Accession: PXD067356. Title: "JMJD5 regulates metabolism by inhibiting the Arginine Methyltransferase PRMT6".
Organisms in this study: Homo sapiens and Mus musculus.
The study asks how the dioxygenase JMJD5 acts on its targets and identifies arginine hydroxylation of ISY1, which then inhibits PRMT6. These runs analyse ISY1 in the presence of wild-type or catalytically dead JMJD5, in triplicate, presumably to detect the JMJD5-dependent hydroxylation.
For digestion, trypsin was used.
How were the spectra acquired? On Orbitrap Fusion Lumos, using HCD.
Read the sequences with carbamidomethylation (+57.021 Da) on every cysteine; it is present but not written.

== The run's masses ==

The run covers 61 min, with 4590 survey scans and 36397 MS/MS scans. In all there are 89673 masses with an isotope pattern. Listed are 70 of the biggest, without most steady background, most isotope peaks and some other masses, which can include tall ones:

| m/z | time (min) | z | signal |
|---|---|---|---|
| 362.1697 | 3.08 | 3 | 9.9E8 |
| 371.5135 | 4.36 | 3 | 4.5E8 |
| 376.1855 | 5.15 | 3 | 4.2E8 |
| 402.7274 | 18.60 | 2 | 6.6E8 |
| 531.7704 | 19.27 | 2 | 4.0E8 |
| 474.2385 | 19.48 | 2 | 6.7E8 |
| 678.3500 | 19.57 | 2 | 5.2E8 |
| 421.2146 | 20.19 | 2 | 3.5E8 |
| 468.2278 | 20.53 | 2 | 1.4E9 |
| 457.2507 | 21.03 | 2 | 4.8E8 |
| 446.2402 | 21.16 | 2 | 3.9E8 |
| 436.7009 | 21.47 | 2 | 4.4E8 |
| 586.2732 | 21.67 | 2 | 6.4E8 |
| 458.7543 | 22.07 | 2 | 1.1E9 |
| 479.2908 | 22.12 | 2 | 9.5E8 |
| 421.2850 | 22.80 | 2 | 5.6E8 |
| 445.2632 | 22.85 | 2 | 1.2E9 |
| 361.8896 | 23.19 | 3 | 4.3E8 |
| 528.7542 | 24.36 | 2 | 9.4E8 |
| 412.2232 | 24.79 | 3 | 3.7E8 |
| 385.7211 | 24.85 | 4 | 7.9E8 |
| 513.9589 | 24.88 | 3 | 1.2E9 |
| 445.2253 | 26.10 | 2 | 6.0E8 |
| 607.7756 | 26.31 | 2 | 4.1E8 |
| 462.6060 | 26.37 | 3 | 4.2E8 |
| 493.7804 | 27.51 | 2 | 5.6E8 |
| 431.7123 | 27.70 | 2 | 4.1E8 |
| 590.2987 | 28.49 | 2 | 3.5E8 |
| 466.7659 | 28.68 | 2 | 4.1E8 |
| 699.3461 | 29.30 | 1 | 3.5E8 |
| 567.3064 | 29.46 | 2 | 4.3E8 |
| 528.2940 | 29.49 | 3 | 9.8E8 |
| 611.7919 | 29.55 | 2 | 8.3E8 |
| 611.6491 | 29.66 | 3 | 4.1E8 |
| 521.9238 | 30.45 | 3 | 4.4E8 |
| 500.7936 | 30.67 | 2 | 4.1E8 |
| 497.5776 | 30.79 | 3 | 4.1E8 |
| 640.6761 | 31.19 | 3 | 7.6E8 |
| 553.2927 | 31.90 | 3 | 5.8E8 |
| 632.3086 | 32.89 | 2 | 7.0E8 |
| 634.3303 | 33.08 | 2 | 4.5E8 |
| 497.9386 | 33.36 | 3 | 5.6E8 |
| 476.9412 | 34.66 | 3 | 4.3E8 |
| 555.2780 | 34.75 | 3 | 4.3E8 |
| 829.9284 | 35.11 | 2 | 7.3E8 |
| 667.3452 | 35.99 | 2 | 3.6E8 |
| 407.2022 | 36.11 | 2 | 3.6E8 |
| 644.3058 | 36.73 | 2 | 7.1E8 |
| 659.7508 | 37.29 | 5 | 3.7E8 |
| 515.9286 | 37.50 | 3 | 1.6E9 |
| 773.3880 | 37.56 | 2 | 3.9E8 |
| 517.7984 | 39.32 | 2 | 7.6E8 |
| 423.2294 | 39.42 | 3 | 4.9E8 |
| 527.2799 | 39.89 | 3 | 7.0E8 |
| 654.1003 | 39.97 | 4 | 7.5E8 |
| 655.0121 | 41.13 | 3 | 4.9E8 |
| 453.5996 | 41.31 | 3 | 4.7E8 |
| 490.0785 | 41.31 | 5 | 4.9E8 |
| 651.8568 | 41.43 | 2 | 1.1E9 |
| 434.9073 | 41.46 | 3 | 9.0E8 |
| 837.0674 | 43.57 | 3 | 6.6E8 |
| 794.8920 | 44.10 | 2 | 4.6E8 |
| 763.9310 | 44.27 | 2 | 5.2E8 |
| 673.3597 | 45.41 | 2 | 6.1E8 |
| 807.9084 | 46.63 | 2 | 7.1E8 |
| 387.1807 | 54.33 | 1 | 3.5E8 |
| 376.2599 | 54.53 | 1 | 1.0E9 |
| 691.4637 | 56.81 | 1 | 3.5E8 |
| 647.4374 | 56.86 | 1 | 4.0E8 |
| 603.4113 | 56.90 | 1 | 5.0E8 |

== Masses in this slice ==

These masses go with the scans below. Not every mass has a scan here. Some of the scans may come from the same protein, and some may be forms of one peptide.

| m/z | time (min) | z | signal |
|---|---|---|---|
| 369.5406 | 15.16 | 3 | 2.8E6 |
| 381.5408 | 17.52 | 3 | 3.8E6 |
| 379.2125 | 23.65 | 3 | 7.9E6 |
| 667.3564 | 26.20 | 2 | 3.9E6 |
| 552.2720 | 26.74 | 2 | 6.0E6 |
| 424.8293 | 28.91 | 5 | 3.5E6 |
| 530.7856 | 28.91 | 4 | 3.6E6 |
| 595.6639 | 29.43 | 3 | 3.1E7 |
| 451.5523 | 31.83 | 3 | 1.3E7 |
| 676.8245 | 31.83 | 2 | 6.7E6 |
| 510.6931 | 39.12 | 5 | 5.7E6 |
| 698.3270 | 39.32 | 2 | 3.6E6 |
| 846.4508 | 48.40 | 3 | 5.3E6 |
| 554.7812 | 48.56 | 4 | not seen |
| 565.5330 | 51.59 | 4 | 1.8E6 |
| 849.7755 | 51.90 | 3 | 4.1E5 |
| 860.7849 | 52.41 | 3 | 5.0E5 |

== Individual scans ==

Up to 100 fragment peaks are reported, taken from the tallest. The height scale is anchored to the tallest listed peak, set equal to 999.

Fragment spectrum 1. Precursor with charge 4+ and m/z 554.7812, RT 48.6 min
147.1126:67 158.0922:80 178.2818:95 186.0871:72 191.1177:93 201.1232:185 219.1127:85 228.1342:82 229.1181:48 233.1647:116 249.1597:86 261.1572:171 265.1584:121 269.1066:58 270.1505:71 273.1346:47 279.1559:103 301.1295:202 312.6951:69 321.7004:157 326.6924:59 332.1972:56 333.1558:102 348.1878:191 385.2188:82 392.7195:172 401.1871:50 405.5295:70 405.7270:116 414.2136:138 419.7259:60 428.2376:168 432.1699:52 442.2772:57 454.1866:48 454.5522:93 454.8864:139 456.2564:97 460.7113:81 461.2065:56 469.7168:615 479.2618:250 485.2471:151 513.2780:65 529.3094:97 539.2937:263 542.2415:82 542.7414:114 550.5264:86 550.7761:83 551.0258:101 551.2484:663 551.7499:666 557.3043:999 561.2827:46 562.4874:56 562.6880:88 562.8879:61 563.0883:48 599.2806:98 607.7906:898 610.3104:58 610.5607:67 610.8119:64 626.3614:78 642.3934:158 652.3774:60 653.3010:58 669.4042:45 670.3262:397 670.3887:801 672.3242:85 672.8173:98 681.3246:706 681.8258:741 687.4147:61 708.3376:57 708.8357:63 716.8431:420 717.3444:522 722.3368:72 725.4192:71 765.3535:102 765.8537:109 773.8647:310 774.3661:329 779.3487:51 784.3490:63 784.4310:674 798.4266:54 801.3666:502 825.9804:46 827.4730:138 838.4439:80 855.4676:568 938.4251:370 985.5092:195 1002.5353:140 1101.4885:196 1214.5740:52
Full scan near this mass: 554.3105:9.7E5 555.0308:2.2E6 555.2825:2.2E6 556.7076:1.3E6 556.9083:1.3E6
Fragment ions:
  147.1126 y1+
  158.0922 int(NA-CO)
  186.0871 int(NA)
  191.1177 int(AF-CO)
  201.1232 a2+
  219.1127 int(AF)
  228.1342 int(LN)
  229.1181 b2+
  261.1572 y2+
  269.1066 int(HM)
  270.1505 b5-H2O++
  273.1346 int(YH-CO)
  279.1559 b5++
  301.1295 int(YH)
  326.6924 b6-H2O++
  332.1972 int(AFL)
  333.1558 int(NAF)
  348.1878 y3+
  385.2188 b3+
  392.7195 b7++
  401.1871 y7++
  405.5295 y10+++
  414.2136 int(LYH)
  419.7259 b8-NH3++
  428.2376 b8++
  432.1699 int(YHM)
  442.2772 int(LRAT)
  454.1866 int(HMGQ)
  454.5522 y11+++
  454.8864 y11+++ iso1
  456.2564 b4+
  460.7113 y8-H2O++
  461.2065 y8-NH3++
  469.7168 y8++
  485.2471 y4+
  529.3094 a5+
  539.2937 b5-H2O+
  542.2415 y9-H2O++
  550.5264 prec-NH3++++
  550.7761 prec-NH3++++ iso1
  551.0258 prec-NH3++++ iso2
  551.2484 y9++
  551.7499 y9++ iso1
  557.3043 b5+
  561.2827 int(FLYH)
  599.2806 y10-NH3++
  607.7906 y10++
  642.3934 a6+
  652.3774 b6-H2O+
  653.3010 y6-NH3+
  670.3262 y6+
  670.3887 b6+
  672.3242 y11-H2O++
  672.8173 y11-NH3++
  681.3246 y11++
  681.8258 y11++ iso1
  716.8431 y12++
  717.3444 y12++ iso1
  765.3535 y13-NH3++
  765.8537 y13-NH3++ iso1
  773.8647 y13++
  774.3661 y13++ iso1
  784.4310 b7+
  801.3666 y7+
  827.4730 a8+
  838.4439 b8-NH3+
  855.4676 b8+
  938.4251 y8+
  985.5092 b9-NH3+
  1002.5353 b9+
  1101.4885 y9+
  1214.5740 y10+
Proposed peptide: DLRATLNAFLYHMGQHSNK
P(correct): 99%

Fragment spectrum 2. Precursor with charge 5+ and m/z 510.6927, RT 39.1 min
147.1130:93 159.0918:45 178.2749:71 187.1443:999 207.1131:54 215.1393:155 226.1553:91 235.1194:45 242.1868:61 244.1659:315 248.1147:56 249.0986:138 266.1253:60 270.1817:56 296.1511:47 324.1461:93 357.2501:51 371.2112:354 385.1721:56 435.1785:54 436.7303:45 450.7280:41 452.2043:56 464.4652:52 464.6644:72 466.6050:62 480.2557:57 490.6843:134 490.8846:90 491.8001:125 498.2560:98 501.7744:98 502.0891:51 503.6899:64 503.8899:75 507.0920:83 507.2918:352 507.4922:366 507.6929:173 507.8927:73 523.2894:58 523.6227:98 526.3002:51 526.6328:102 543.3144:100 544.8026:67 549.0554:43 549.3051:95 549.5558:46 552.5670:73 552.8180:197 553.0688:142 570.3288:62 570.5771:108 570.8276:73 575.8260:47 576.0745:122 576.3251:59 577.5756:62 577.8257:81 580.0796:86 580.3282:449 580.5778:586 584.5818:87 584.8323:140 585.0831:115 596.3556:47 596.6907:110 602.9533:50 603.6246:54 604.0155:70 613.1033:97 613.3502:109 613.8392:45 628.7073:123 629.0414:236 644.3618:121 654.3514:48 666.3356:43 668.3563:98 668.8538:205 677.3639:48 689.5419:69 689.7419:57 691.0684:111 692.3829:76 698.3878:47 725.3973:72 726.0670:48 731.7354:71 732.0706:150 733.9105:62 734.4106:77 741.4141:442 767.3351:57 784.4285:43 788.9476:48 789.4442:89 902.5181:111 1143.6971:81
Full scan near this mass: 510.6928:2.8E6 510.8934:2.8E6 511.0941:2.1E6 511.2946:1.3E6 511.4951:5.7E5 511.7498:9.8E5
Fragment ions:
  147.1130 y1+
  159.0918 W immonium
  187.1443 a2+
  215.1393 b2+
  226.1553 y2-H2O+
  244.1659 y2+
  357.2501 y3+
  371.2112 y7++
  385.1721 int(PTGE)
  450.7280 b7++
  452.2043 int(QHW)
  480.2557 b4+
  491.8001 y9++
  498.2560 int(PTGEI)
  507.0920 prec-H2O^5
  507.2918 prec-NH3^5
  507.4922 prec-NH3^5 iso1
  507.6929 prec-NH3^5 iso2
  507.8927 prec-NH3^5 iso3
  523.2894 b13+++
  523.6227 b13+++ iso1
  543.3144 y5+
  577.8257 y11++
  596.3556 y16+++
  628.7073 y17+++
  629.0414 y17+++ iso1
  644.3618 y6+
  666.3356 b5+
  731.7354 b19+++
  732.0706 b19+++ iso1
  741.4141 y7+
  784.4285 b13++
Proposed peptide: TLQHWPHIIRIGDLKPTGEIPK
P(correct): 99%

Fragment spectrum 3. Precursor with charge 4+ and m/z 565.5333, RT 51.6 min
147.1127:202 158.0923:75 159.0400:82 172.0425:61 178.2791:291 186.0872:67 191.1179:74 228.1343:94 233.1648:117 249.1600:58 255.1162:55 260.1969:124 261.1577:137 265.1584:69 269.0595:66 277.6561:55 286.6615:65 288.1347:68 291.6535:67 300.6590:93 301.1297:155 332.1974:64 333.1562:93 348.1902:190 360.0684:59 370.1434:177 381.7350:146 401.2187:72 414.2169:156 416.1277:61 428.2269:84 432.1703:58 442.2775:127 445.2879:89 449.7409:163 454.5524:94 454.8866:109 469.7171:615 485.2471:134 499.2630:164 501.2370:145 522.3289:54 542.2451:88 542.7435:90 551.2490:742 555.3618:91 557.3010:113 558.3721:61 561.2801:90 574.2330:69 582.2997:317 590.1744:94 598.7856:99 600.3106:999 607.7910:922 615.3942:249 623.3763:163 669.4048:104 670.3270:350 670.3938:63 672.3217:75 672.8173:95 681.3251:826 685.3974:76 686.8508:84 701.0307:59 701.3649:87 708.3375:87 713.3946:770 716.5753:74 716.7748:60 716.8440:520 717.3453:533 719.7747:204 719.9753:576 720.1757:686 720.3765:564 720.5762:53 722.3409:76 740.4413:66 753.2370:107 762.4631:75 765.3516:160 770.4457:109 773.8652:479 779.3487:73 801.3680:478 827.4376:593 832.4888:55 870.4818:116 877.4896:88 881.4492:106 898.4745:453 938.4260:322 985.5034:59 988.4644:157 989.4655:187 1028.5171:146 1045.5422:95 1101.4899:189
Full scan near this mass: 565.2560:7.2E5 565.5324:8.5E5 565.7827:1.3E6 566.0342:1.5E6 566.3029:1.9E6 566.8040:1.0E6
Compared with scan 1, this peptide measures about 43.01 Da heavier. The peaks in common include scan 1's y8++, y9+, y9++, y10++, y11++, y11+++, y12++ and y13++. Moved by the same mass, divided by the ion's charge: that scan's b3+ to 428.2269, b4+ to 499.2630, b5+ to 600.3106, b5++ to 300.6590, b6+ to 713.3946.
Fragment ions:
  147.1127 y1+
  158.0923 int(NA-CO)
  159.0400 b1+
  186.0872 int(NA)
  228.1343 int(LN)
  261.1577 y2+
  291.6535 b5-H2O++
  300.6590 b5++
  301.1297 int(YH)
  332.1974 int(AFL)
  333.1562 int(NAF)
  348.1902 y3+
  414.2169 int(LYH)
  428.2269 b3+
  432.1703 int(YHM)
  442.2775 int(LRAT)
  449.7409 b8++
  454.5524 y11+++
  454.8866 y11+++ iso1
  469.7171 y8++
  485.2471 y4+
  499.2630 b4+
  542.2451 y9-H2O++
  542.7435 y9-H2O++ iso1
  551.2490 y9++
  561.2801 prec-NH3++++
  582.2997 b5-H2O+
  598.7856 y10-H2O++
  600.3106 b5+
  607.7910 y10++
  670.3270 y6+
  672.3217 y11-H2O++
  672.8173 y11-NH3++
  681.3251 y11++
  685.3974 a6+
  701.0307 y18+++
  701.3649 y18+++ iso1
  708.3375 y12-NH3++
  713.3946 b6+
  716.8440 y12++
  717.3453 y12++ iso1
  765.3516 y13-NH3++
  773.8652 y13++
  801.3680 y7+
  827.4376 b7+
  870.4818 a8+
  881.4492 b8-NH3+
  898.4745 b8+
  938.4260 y8+
  985.5034 y17-H2O++
  1028.5171 b9-NH3+
  1045.5422 b9+
  1101.4899 y9+
Proposed peptide: (carb)-DLRATLNAFLYHMGQHSNK
P(correct): 65%
Could also be: none of these (prob. 35%)

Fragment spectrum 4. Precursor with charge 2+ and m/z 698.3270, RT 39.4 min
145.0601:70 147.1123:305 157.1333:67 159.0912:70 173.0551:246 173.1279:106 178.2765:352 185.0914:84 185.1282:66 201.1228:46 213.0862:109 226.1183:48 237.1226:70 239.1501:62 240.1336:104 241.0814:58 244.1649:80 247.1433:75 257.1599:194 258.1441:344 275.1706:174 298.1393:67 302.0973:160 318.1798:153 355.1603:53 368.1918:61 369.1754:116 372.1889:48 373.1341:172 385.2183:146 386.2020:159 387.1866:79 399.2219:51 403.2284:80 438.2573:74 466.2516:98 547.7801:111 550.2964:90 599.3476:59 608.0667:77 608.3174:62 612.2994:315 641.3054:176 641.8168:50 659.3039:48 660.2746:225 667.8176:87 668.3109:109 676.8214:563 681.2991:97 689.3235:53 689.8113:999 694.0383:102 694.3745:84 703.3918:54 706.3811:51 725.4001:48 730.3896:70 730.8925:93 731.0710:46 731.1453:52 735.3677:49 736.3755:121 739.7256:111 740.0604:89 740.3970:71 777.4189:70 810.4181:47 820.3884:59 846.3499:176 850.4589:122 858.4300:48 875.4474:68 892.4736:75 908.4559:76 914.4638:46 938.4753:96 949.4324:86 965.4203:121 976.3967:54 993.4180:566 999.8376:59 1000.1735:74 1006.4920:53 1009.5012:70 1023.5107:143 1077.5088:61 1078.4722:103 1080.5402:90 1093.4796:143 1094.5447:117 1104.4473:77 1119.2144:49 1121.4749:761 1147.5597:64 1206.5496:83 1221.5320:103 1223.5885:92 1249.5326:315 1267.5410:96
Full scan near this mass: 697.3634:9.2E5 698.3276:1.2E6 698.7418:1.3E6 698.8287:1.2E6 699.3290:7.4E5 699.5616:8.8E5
Fragment ions:
  145.0601 a1+
  147.1123 y1+
  159.0912 W immonium
  173.0551 b1+
  257.1599 y2-H2O+
  258.1441 y2-NH3+
  275.1706 y2+
  302.0973 b2+
  373.1341 b3+
  385.2183 y3-H2O+
  386.2020 y3-NH3+
  403.2284 y3+
  547.7801 y8++
  550.2964 y4+
  612.2994 y9++
  660.2746 b5+
  689.3235 prec-H2O++
  689.8113 prec-NH3++
  736.3755 y5+
  846.3499 b6+
  875.4474 y6-NH3+
  892.4736 y6+
  965.4203 a7+
  976.3967 b7-NH3+
  993.4180 b7+
  1006.4920 y7-NH3+
  1023.5107 y7+
  1093.4796 a8+
  1094.5447 y8+
  1104.4473 b8-NH3+
  1121.4749 b8+
  1223.5885 y9+
  1249.5326 b9+
Proposed peptide: (carb)-EEAMRWFQQK
P(correct): 90%

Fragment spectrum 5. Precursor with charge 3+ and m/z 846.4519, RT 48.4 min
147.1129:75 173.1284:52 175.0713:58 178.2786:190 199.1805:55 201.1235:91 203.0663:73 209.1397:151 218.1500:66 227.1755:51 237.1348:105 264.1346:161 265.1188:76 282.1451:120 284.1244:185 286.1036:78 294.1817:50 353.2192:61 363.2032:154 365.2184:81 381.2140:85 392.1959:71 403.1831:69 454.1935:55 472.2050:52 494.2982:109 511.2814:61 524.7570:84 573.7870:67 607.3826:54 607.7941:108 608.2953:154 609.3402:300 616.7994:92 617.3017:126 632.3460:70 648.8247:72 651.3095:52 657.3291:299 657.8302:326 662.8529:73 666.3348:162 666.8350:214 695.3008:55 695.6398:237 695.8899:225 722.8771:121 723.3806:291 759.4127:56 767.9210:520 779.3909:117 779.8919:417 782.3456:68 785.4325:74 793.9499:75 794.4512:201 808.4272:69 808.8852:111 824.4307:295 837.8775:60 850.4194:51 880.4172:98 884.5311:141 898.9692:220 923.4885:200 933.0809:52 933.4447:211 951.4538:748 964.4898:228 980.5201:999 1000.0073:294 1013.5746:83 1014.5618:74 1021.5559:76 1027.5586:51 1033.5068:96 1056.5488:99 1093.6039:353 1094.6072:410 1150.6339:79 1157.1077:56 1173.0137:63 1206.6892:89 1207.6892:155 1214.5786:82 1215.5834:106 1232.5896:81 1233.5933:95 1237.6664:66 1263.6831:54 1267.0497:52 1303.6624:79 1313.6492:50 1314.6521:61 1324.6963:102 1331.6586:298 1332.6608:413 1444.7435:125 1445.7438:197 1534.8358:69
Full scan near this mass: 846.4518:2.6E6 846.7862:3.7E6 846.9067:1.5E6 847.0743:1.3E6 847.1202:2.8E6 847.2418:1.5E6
Fragment ions:
  147.1129 y1+
  199.1805 int(IL-CO)
  201.1235 y2-NH3+
  218.1500 y2+
  227.1755 int(IL)
  264.1346 int(PPS-H2O)
  265.1188 a2+
  282.1451 int(PPS)
  365.2184 y3+
  381.2140 int(PPSV)
  392.1959 int(PFF)
  494.2982 int(PPSVI)
  524.7570 b9++
  607.3826 int(PPSVIL)
  607.7941 b11-H2O++
  608.2953 b11-H2O++ iso1
  609.3402 y5+
  616.7994 b11++
  617.3017 b11++ iso1
  651.3095 b5+
  657.3291 b12-H2O++
  657.8302 b12-H2O++ iso1
  666.3348 b12++
  666.8350 b12++ iso1
  722.8771 b13++
  723.3806 y6+
  785.4325 y15-NH3++
  793.9499 y15++
  824.4307 y7+
  880.4172 b7+
  933.4447 b8-H2O+
  951.4538 b8+
  980.5201 y9+
  1093.6039 y10+
  1094.6072 y10+ iso1
  1206.6892 y11+
  1214.5786 b11-H2O+
  1215.5834 b11-H2O+ iso1
  1232.5896 b11+
  1233.5933 b11+ iso1
  1303.6624 a12+
  1313.6492 b12-H2O+
  1314.6521 b12-H2O+ iso1
  1331.6586 b12+
  1332.6608 b12+ iso1
  1444.7435 b13+
  1445.7438 b13+ iso1
Proposed peptide: EYTTRTQAPPSVILGVTNPFFAK
P(correct): 99%

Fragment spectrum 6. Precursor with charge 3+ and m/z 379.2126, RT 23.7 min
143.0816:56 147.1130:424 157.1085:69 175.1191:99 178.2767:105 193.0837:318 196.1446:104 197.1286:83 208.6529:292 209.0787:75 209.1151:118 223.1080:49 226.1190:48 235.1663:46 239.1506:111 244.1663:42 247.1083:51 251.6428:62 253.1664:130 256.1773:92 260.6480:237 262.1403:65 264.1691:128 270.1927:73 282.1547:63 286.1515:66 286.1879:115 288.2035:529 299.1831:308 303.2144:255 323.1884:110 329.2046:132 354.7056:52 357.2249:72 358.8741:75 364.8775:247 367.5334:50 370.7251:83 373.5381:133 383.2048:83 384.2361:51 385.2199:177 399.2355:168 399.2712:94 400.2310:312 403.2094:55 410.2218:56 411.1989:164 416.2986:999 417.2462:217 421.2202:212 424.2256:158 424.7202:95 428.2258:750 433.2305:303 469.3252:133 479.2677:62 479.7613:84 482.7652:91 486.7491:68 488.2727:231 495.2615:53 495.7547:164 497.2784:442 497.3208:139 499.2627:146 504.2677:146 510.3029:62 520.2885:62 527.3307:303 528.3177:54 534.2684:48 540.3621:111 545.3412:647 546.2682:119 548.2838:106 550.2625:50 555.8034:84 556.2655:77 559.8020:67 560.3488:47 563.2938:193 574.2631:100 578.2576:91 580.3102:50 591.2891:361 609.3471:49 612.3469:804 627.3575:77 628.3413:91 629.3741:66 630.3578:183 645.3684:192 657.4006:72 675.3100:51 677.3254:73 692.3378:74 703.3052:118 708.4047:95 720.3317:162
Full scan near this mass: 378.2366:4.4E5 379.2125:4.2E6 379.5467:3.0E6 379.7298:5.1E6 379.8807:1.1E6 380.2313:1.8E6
Fragment ions:
  143.0816 b1+
  147.1130 y1+
  208.6529 y3++
  264.1691 y4-H2O++
  270.1927 int(LR)
  282.1547 b2-NH3+
  286.1515 int(RE)
  286.1879 y2-NH3+
  299.1831 b2+
  303.2144 y2+
  354.7056 y5++
  373.5381 prec-NH3+++
  399.2355 int(ELR)
  399.2712 y3-NH3+
  400.2310 a3+
  411.1989 b3-NH3+
  416.2986 y3+
  428.2258 b3+
  486.7491 b7-NH3++
  488.2727 y7-H2O++
  495.2615 b7++
  497.2784 y7++
  527.3307 y4-H2O+
  528.3177 y4-NH3+
  545.3412 y4+
  563.2938 a4+
  574.2631 b4-NH3+
  578.2576 int(REYE)
  591.2891 b4+
  692.3378 a5+
  703.3052 b5-NH3+
  708.4047 y5+
  720.3317 b5+
Proposed peptide: (carb)-VREYELRK
P(correct): 90%

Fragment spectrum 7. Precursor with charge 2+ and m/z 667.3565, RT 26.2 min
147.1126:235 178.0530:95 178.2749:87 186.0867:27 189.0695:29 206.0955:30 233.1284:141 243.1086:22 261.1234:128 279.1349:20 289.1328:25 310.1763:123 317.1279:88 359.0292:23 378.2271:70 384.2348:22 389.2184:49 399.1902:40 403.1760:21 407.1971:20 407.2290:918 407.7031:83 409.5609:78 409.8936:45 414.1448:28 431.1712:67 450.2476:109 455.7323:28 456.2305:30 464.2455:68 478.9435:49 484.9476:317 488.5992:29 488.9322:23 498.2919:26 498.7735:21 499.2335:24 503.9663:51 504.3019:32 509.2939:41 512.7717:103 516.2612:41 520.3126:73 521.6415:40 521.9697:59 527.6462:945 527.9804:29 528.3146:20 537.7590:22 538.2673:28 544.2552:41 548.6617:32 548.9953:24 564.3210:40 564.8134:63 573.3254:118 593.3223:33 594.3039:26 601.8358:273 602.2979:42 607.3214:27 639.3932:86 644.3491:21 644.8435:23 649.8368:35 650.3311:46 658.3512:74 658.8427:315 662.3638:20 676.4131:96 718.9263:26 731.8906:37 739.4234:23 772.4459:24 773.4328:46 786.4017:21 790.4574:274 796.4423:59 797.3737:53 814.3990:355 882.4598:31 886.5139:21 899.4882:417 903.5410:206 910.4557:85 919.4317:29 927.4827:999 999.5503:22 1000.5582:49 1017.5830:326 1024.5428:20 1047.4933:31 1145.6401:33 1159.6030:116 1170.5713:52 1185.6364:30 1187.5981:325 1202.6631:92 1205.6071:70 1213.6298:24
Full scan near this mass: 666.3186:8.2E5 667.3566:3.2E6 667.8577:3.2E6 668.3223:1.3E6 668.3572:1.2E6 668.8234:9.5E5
Fragment ions:
  147.1126 y1+
  186.0867 int(GQ)
  189.0695 b2+
  233.1284 int(PY-CO)
  243.1086 int(QN)
  261.1234 int(PY)
  289.1328 a3+
  310.1763 y2+
  317.1279 b3+
  384.2348 int(LNR)
  389.2184 y3-H2O+
  399.1902 b7-NH3++
  403.1760 a4+
  407.2290 y3+
  407.7031 b7++
  414.1448 b4-NH3+
  431.1712 b4+
  455.7323 b8-NH3++
  456.2305 b8-NH3++ iso1
  464.2455 b8++
  509.2939 y8++
  512.7717 b9++
  516.2612 a5+
  520.3126 y4+
  544.2552 b5+
  564.8134 y9-NH3++
  573.3254 y9++
  593.3223 y10-NH3++
  594.3039 b10++
  601.8358 y10++
  658.3512 prec-H2O++
  658.8427 prec-NH3++
  676.4131 y5+
  773.4328 y6-NH3+
  786.4017 a7+
  790.4574 y6+
  797.3737 b7-NH3+
  814.3990 b7+
  886.5139 y7-NH3+
  899.4882 a8+
  903.5410 y7+
  910.4557 b8-NH3+
  927.4827 b8+
  1000.5582 y8-NH3+
  1017.5830 y8+
  1024.5428 b9+
  1145.6401 y9+
  1159.6030 a10+
  1170.5713 b10-NH3+
  1185.6364 y10-NH3+
  1187.5981 b10+
  1202.6631 y10+
Proposed peptide: MGQNLNRIPYK
P(correct): 99%

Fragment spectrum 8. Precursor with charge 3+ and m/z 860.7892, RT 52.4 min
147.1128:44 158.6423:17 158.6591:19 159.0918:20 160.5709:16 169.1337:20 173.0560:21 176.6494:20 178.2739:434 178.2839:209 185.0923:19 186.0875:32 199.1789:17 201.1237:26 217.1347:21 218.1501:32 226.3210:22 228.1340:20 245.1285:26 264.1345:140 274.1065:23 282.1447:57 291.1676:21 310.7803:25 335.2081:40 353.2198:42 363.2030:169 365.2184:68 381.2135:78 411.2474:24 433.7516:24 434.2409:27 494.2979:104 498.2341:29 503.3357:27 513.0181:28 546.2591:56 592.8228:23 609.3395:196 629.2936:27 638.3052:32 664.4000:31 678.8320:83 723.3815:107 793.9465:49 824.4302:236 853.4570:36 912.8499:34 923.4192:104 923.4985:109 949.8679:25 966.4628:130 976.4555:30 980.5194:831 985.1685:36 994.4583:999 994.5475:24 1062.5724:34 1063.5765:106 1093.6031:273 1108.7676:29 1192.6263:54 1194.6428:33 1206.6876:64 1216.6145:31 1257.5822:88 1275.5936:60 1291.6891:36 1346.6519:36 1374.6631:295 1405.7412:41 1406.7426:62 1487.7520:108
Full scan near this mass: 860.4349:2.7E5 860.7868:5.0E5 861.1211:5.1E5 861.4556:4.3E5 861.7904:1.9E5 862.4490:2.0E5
Compared with scan 5, the neutral mass is about 43.01 Da heavier. Shared peaks include scan 5's y3+, y5+, y6+, y7+, y9+, y10+, y11+ and y15++. Moved by the same mass, divided by the ion's charge: that scan's b7+ to 923.4192, b8+ to 994.4583, b9++ to 546.2591, b11+ to 1275.5936, b11++ to 638.3052.
Fragment ions:
  147.1128 y1+
  173.0560 b1+
  185.0923 int(PS)
  201.1237 y2-NH3+
  217.1347 int(PF-CO)
  218.1501 y2+
  245.1285 int(PF)
  264.1345 int(PPS-H2O)
  282.1447 int(PPS)
  365.2184 y3+
  381.2135 int(PPSV)
  494.2979 int(PPSVI)
  546.2591 b9++
  609.3395 y5+
  629.2936 b11-H2O++
  638.3052 b11++
  678.8320 b12-H2O++
  723.3815 y6+
  793.9465 y15++
  824.4302 y7+
  923.4192 b7+
  923.4985 y8+
  966.4628 a8+
  976.4555 b8-H2O+
  980.5194 y9+
  994.4583 b8+
  1093.6031 y10+
  1206.6876 y11+
  1257.5822 b11-H2O+
  1275.5936 b11+
  1374.6631 b12+
  1487.7520 b13+
Proposed peptide: (carb)-EYTTRTQAPPSVILGVTNPFFAK
P(correct): 80%
Could also be: none of these (prob. 20%)

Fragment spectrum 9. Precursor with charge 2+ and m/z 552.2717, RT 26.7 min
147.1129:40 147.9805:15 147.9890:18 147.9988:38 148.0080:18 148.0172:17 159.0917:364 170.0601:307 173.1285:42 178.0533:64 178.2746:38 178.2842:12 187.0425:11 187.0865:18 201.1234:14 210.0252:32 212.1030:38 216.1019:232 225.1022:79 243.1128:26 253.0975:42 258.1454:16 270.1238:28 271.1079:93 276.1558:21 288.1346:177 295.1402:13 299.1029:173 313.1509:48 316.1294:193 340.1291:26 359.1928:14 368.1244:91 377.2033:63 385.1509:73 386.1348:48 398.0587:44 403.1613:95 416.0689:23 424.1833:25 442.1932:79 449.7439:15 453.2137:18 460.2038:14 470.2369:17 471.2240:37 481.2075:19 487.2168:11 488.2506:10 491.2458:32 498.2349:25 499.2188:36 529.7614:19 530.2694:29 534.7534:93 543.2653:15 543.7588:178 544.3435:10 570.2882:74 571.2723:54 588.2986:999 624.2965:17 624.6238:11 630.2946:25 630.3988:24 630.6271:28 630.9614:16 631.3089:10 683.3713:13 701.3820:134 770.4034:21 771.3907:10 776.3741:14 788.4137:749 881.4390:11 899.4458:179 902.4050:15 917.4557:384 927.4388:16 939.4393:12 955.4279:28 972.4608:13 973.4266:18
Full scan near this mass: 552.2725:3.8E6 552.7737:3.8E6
Fragment ions:
  147.1129 y1+
  159.0917 W immonium
  173.1285 int(SI-CO)
  201.1234 int(SI)
  212.1030 int(PN)
  258.1454 y2-H2O+
  276.1558 y2+
  288.1346 a2+
  295.1402 int(PNT-H2O)
  313.1509 int(PNT)
  316.1294 b2+
  359.1928 y3-H2O+
  377.2033 y3+
  385.1509 b3-H2O+
  403.1613 b3+
  442.1932 int(PNTE)
  491.2458 y4+
  498.2349 b4-H2O+
  543.2653 prec-H2O++
  543.7588 prec-NH3++
  570.2882 y5-H2O+
  571.2723 y5-NH3+
  588.2986 y5+
  683.3713 y6-H2O+
  701.3820 y6+
  770.4034 y7-H2O+
  771.3907 y7-NH3+
  788.4137 y7+
  899.4458 y8-H2O+
  917.4557 y8+
Proposed peptide: WESIPNTEK
P(correct): 99%

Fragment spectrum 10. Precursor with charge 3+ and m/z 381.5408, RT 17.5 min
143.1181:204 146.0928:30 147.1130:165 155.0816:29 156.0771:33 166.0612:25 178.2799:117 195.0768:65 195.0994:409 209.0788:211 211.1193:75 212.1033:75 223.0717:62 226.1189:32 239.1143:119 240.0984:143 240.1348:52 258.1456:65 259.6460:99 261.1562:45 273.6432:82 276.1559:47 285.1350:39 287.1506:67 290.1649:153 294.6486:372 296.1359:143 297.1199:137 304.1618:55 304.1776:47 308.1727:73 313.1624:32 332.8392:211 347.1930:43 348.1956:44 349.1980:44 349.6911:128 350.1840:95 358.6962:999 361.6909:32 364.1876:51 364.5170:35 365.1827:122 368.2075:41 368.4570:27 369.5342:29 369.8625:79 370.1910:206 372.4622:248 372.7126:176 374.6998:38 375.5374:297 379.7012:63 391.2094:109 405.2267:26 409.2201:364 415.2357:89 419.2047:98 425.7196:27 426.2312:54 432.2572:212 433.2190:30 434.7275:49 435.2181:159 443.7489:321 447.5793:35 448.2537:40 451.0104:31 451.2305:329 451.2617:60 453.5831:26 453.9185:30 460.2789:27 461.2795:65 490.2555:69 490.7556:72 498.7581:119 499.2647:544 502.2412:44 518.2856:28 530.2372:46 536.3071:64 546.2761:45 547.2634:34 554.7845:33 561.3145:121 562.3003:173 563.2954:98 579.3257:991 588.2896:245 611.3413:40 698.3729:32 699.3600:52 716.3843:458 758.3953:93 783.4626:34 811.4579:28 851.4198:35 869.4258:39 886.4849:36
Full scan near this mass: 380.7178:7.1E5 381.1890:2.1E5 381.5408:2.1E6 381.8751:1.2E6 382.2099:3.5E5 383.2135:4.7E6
Fragment ions:
  147.1130 y1+
  239.1143 b2-H2O+
  240.0984 b2-NH3+
  258.1456 y2-H2O+
  273.6432 b5-H2O++
  276.1559 y2+
  285.1350 int(HF)
  290.1649 y4++
  296.1359 b3-H2O+
  297.1199 b3-NH3+
  304.1776 int(FR)
  308.1727 int(GIH)
  349.6911 y5-H2O++
  350.1840 y5-NH3++
  358.6962 y5++
  375.5374 prec-H2O+++
  409.2201 b4-H2O+
  415.2357 y6++
  425.7196 b7-NH3++
  432.2572 y3+
  433.2190 int(FRE)
  443.7489 y7++
  498.7581 b8++
  499.2647 y8-NH3++
  546.2761 b5-H2O+
  547.2634 b5-NH3+
  561.3145 y4-H2O+
  562.3003 y4-NH3+
  579.3257 y4+
  698.3729 y5-H2O+
  699.3600 y5-NH3+
  716.3843 y5+
  811.4579 y6-H2O+
  886.4849 y7+
Proposed peptide: QQGIHFREK
P(correct): 99%

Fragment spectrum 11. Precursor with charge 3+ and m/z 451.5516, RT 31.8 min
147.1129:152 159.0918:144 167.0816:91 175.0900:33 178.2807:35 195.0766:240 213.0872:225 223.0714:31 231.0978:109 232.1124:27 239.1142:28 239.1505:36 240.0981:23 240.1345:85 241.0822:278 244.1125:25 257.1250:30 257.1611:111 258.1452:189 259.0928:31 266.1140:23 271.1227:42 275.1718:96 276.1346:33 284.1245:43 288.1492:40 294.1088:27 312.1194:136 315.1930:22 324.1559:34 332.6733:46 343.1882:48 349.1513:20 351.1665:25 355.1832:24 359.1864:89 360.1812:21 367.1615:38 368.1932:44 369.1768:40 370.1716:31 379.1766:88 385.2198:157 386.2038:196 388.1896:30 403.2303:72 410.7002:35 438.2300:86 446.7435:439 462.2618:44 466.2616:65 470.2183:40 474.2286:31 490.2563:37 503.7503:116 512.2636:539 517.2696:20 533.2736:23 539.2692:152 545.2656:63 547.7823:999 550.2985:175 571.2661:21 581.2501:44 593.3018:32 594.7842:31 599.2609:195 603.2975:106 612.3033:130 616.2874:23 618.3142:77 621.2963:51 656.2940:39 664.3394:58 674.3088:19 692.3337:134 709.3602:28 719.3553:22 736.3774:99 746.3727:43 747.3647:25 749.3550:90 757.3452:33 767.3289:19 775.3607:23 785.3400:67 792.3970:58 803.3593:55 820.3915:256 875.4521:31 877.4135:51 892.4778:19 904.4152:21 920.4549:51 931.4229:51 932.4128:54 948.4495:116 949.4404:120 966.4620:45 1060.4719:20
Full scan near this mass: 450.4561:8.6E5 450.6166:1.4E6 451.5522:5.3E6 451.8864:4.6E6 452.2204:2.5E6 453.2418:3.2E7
Compared with scan 4, the neutral mass is about 43.01 Da lighter. Recurring here: scan 4's y1+, y2+, y3+, y4+, y5+, y6+, y8++ and y9++. Shifted by that mass: scan 4's b2+ to 259.0928.
Fragment ions:
  147.1129 y1+
  159.0918 W immonium
  231.0978 a2+
  241.0822 b2-H2O+
  257.1250 int(QQ)
  257.1611 y2-H2O+
  258.1452 y2-NH3+
  259.0928 b2+
  275.1718 y2+
  276.1346 int(FQ)
  288.1492 int(MR)
  312.1194 b3-H2O+
  315.1930 int(RW-CO)
  343.1882 int(RW)
  359.1864 int(AMR)
  360.1812 y5-NH3++
  385.2198 y3-H2O+
  386.2038 y3-NH3+
  403.2303 y3+
  438.2300 y6-NH3++
  446.7435 y6++
  474.2286 int(MRW)
  490.2563 int(RWF)
  503.7503 y7-NH3++
  512.2636 y7++
  533.2736 y4-NH3+
  539.2692 y8-NH3++
  545.2656 int(AMRW)
  547.7823 y8++
  550.2985 y4+
  599.2609 b5-H2O+
  603.2975 y9-H2O++
  612.3033 y9++
  618.3142 int(RWFQ)
  621.2963 int(MRWF)
  719.3553 y5-NH3+
  736.3774 y5+
  785.3400 b6-H2O+
  875.4521 y6-NH3+
  892.4778 y6+
  932.4128 b7-H2O+
  1060.4719 b8-H2O+
Proposed peptide: EEAMRWFQQK
P(correct): 99%

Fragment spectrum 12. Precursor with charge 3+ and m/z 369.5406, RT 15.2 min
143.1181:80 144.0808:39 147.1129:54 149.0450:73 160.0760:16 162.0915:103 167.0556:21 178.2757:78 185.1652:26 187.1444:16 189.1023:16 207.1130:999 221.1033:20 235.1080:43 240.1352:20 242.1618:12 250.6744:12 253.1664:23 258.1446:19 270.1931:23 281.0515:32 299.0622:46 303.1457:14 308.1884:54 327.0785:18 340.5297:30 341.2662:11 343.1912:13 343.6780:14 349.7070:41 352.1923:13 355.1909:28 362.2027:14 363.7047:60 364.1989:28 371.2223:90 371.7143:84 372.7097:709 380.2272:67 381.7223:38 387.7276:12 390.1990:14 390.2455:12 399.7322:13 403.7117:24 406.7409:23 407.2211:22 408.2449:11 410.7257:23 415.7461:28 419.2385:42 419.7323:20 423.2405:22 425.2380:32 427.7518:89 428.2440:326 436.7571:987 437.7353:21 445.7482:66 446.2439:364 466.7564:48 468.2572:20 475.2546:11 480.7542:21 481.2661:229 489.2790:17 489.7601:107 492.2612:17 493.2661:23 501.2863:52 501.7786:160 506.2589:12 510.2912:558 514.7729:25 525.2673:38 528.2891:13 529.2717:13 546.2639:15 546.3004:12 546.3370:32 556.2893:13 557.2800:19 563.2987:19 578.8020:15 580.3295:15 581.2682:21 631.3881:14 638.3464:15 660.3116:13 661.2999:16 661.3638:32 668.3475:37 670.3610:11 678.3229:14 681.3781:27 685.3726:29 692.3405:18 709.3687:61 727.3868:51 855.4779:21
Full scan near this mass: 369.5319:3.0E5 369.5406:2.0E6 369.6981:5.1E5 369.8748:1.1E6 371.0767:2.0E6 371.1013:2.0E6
Fragment ions:
  147.1129 y1+
  207.1130 a2+
  235.1080 b2+
  258.1446 y2-H2O+
  270.1931 int(IR)
  340.5297 y8+++
  343.1912 y5-NH3++
  390.1990 y3+
  399.7322 y6-NH3++
  408.2449 y6++
  427.7518 y7-H2O++
  428.2440 y7-NH3++
  436.7571 y7++
  480.7542 b8++
  501.2863 y8-H2O++
  501.7786 y8-NH3++
  510.2912 y8++
  528.2891 y4-H2O+
  529.2717 y4-NH3+
  546.3004 y4+
  685.3726 y5-NH3+
  855.4779 y7-NH3+
Proposed peptide: SFGIRRNEK
P(correct): 99%

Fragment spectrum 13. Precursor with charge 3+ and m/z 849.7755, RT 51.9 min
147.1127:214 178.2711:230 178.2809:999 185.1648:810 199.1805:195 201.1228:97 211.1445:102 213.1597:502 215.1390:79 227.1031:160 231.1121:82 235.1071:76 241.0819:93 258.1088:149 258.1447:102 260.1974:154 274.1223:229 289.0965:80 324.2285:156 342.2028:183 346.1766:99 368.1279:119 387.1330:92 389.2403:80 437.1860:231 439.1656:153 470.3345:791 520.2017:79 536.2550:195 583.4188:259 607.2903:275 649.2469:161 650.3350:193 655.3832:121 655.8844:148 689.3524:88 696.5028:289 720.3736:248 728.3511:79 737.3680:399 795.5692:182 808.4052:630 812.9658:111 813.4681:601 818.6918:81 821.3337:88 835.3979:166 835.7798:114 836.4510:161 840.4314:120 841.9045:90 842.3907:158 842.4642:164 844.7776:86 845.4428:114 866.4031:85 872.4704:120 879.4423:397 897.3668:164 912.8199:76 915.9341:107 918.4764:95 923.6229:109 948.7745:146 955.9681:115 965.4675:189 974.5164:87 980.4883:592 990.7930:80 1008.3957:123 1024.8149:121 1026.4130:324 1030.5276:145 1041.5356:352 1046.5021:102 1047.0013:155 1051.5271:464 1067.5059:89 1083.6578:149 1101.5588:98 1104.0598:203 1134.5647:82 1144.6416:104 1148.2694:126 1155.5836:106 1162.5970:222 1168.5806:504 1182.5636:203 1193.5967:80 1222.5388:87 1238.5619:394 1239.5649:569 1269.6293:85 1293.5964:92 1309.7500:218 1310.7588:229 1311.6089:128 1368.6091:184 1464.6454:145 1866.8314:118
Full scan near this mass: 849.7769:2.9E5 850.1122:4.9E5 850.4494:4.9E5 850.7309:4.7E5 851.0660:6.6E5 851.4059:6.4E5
Fragment ions:
  147.1127 y1+
  185.1648 a2+
  213.1597 b2+
  260.1974 y2+
  324.2285 int(ILP)
  342.2028 b3+
  387.1330 int(PEC)
  470.3345 y4+
  583.4188 y5+
  655.3832 y11++
  655.8844 y11++ iso1
  696.5028 y6+
  795.5692 y7+
  923.6229 y8+
  1083.6578 y9+
  1238.5619 b10+
  1309.7500 y11+
  1310.7588 y11+ iso1
  1464.6454 b12+
Proposed peptide: VLEFNCRFGDPECQVILPLLK
P(correct): 99%
Likely also present: LCYVALDFEQEMATAASSSSLEK [z=3] - b2+ 274.1223, y3+ 389.2403, b3+ 437.1860, b4+ 536.2550, b5+ 607.2903, y6+ 650.3350, b6+ 720.3736, y7+ 737.3680, y8+ 808.4052, b7+ 835.3979, y9+ 879.4423, y10+ 980.4883, y11+ 1051.5271, y12+ 1182.5636, b10+ 1239.5649, y13+ 1311.6089, b11+ 1368.6091

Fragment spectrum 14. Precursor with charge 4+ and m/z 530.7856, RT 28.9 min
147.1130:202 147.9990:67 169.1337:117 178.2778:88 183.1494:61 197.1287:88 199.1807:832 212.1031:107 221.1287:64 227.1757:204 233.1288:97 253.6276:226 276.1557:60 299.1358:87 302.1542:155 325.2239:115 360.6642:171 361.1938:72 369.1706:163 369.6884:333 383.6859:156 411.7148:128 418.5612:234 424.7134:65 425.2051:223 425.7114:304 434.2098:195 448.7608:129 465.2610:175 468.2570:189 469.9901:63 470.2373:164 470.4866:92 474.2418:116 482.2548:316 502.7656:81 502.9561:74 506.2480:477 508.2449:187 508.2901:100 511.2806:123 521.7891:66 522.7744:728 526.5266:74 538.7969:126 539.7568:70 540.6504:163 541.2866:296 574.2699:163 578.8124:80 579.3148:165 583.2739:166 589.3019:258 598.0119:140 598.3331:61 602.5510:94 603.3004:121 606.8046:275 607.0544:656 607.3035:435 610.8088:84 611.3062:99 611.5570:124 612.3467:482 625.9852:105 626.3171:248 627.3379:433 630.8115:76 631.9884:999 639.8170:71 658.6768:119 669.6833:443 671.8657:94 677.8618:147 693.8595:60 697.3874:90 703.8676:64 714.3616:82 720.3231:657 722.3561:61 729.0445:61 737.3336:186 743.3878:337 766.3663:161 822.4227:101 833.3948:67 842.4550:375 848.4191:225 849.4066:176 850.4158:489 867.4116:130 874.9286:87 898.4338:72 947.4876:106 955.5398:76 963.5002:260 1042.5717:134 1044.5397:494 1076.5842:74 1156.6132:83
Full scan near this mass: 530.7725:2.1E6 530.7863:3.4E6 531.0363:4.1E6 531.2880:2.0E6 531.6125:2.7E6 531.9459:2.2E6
Fragment ions:
  147.1130 y1+
  199.1807 a2+
  227.1757 b2+
  276.1557 y2+
  325.2239 int(PVK)
  360.6642 y6++
  424.7134 y7++
  474.2418 y16++++
  482.2548 b8++
  508.2449 y4+
  522.7744 y9++
  526.5266 prec-NH3++++
  538.7969 b9++
  578.8124 b10-NH3++
  579.3148 y10++
  589.3019 y15+++
  631.9884 y16+++
  658.6768 b17+++
  669.6833 y17+++
  720.3231 y6+
  848.4191 y7+
  874.9286 y15-NH3++
  947.4876 y8+
  963.5002 b8+
  1044.5397 y9+
  1076.5842 b9+
  1156.6132 b10-NH3+
Proposed peptide: LLQADREHLPVKPDTMEK
P(correct): 99%

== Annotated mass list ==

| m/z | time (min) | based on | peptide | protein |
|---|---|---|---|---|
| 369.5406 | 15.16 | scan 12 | SFGIRRNEK | RPL11 |
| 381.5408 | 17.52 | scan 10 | QQGIHFREK | ZNF655 |
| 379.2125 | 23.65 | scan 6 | (carb)-VREYELRK | RPL11 |
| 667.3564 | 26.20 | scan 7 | MGQNLNRIPYK | ILK |
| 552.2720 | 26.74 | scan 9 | WESIPNTEK | ZNF655 |
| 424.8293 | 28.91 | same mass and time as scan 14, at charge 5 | LLQADREHLPVKPDTMEK | DENND6A |
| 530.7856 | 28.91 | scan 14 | LLQADREHLPVKPDTMEK | DENND6A |
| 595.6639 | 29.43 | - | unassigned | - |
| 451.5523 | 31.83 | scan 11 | EEAMRWFQQK | RPL11 |
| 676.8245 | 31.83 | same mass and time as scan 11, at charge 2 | EEAMRWFQQK | RPL11 |
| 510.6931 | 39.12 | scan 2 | TLQHWPHIIRIGDLKPTGEIPK | DENND6A |
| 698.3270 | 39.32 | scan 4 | (carb)-EEAMRWFQQK | RPL11 |
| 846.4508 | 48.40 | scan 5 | EYTTRTQAPPSVILGVTNPFFAK | DENND6A |
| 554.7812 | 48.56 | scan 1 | DLRATLNAFLYHMGQHSNK | ATAD3B |
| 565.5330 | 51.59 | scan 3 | (carb)-DLRATLNAFLYHMGQHSNK (uncertain) | ATAD3B, if the peptide is right |
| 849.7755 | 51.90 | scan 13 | VLEFNCRFGDPECQVILPLLK | GART |
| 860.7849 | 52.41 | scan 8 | (carb)-EYTTRTQAPPSVILGVTNPFFAK (uncertain) | DENND6A, if the peptide is right |

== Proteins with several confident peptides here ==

- Scans 2, 5 and 14: 3 peptides of Protein DENND6A (DENND6A, Q8IWF6). These scans cover residues 338-382 and 565-582 of its 608 residues. Scan 8 may belong here too.
- Scans 4, 6, 11 and 12: 3 peptides of Large ribosomal subunit protein uL5 (RPL11, P62913). These scans cover residues 59-67, 89-96 and 160-169 of its 178 residues.
- Scans 9 and 10: 2 peptides of Zinc finger protein 655 (ZNF655, Q8N720). These scans cover residues 202-210 and 370-378 of its 491 residues.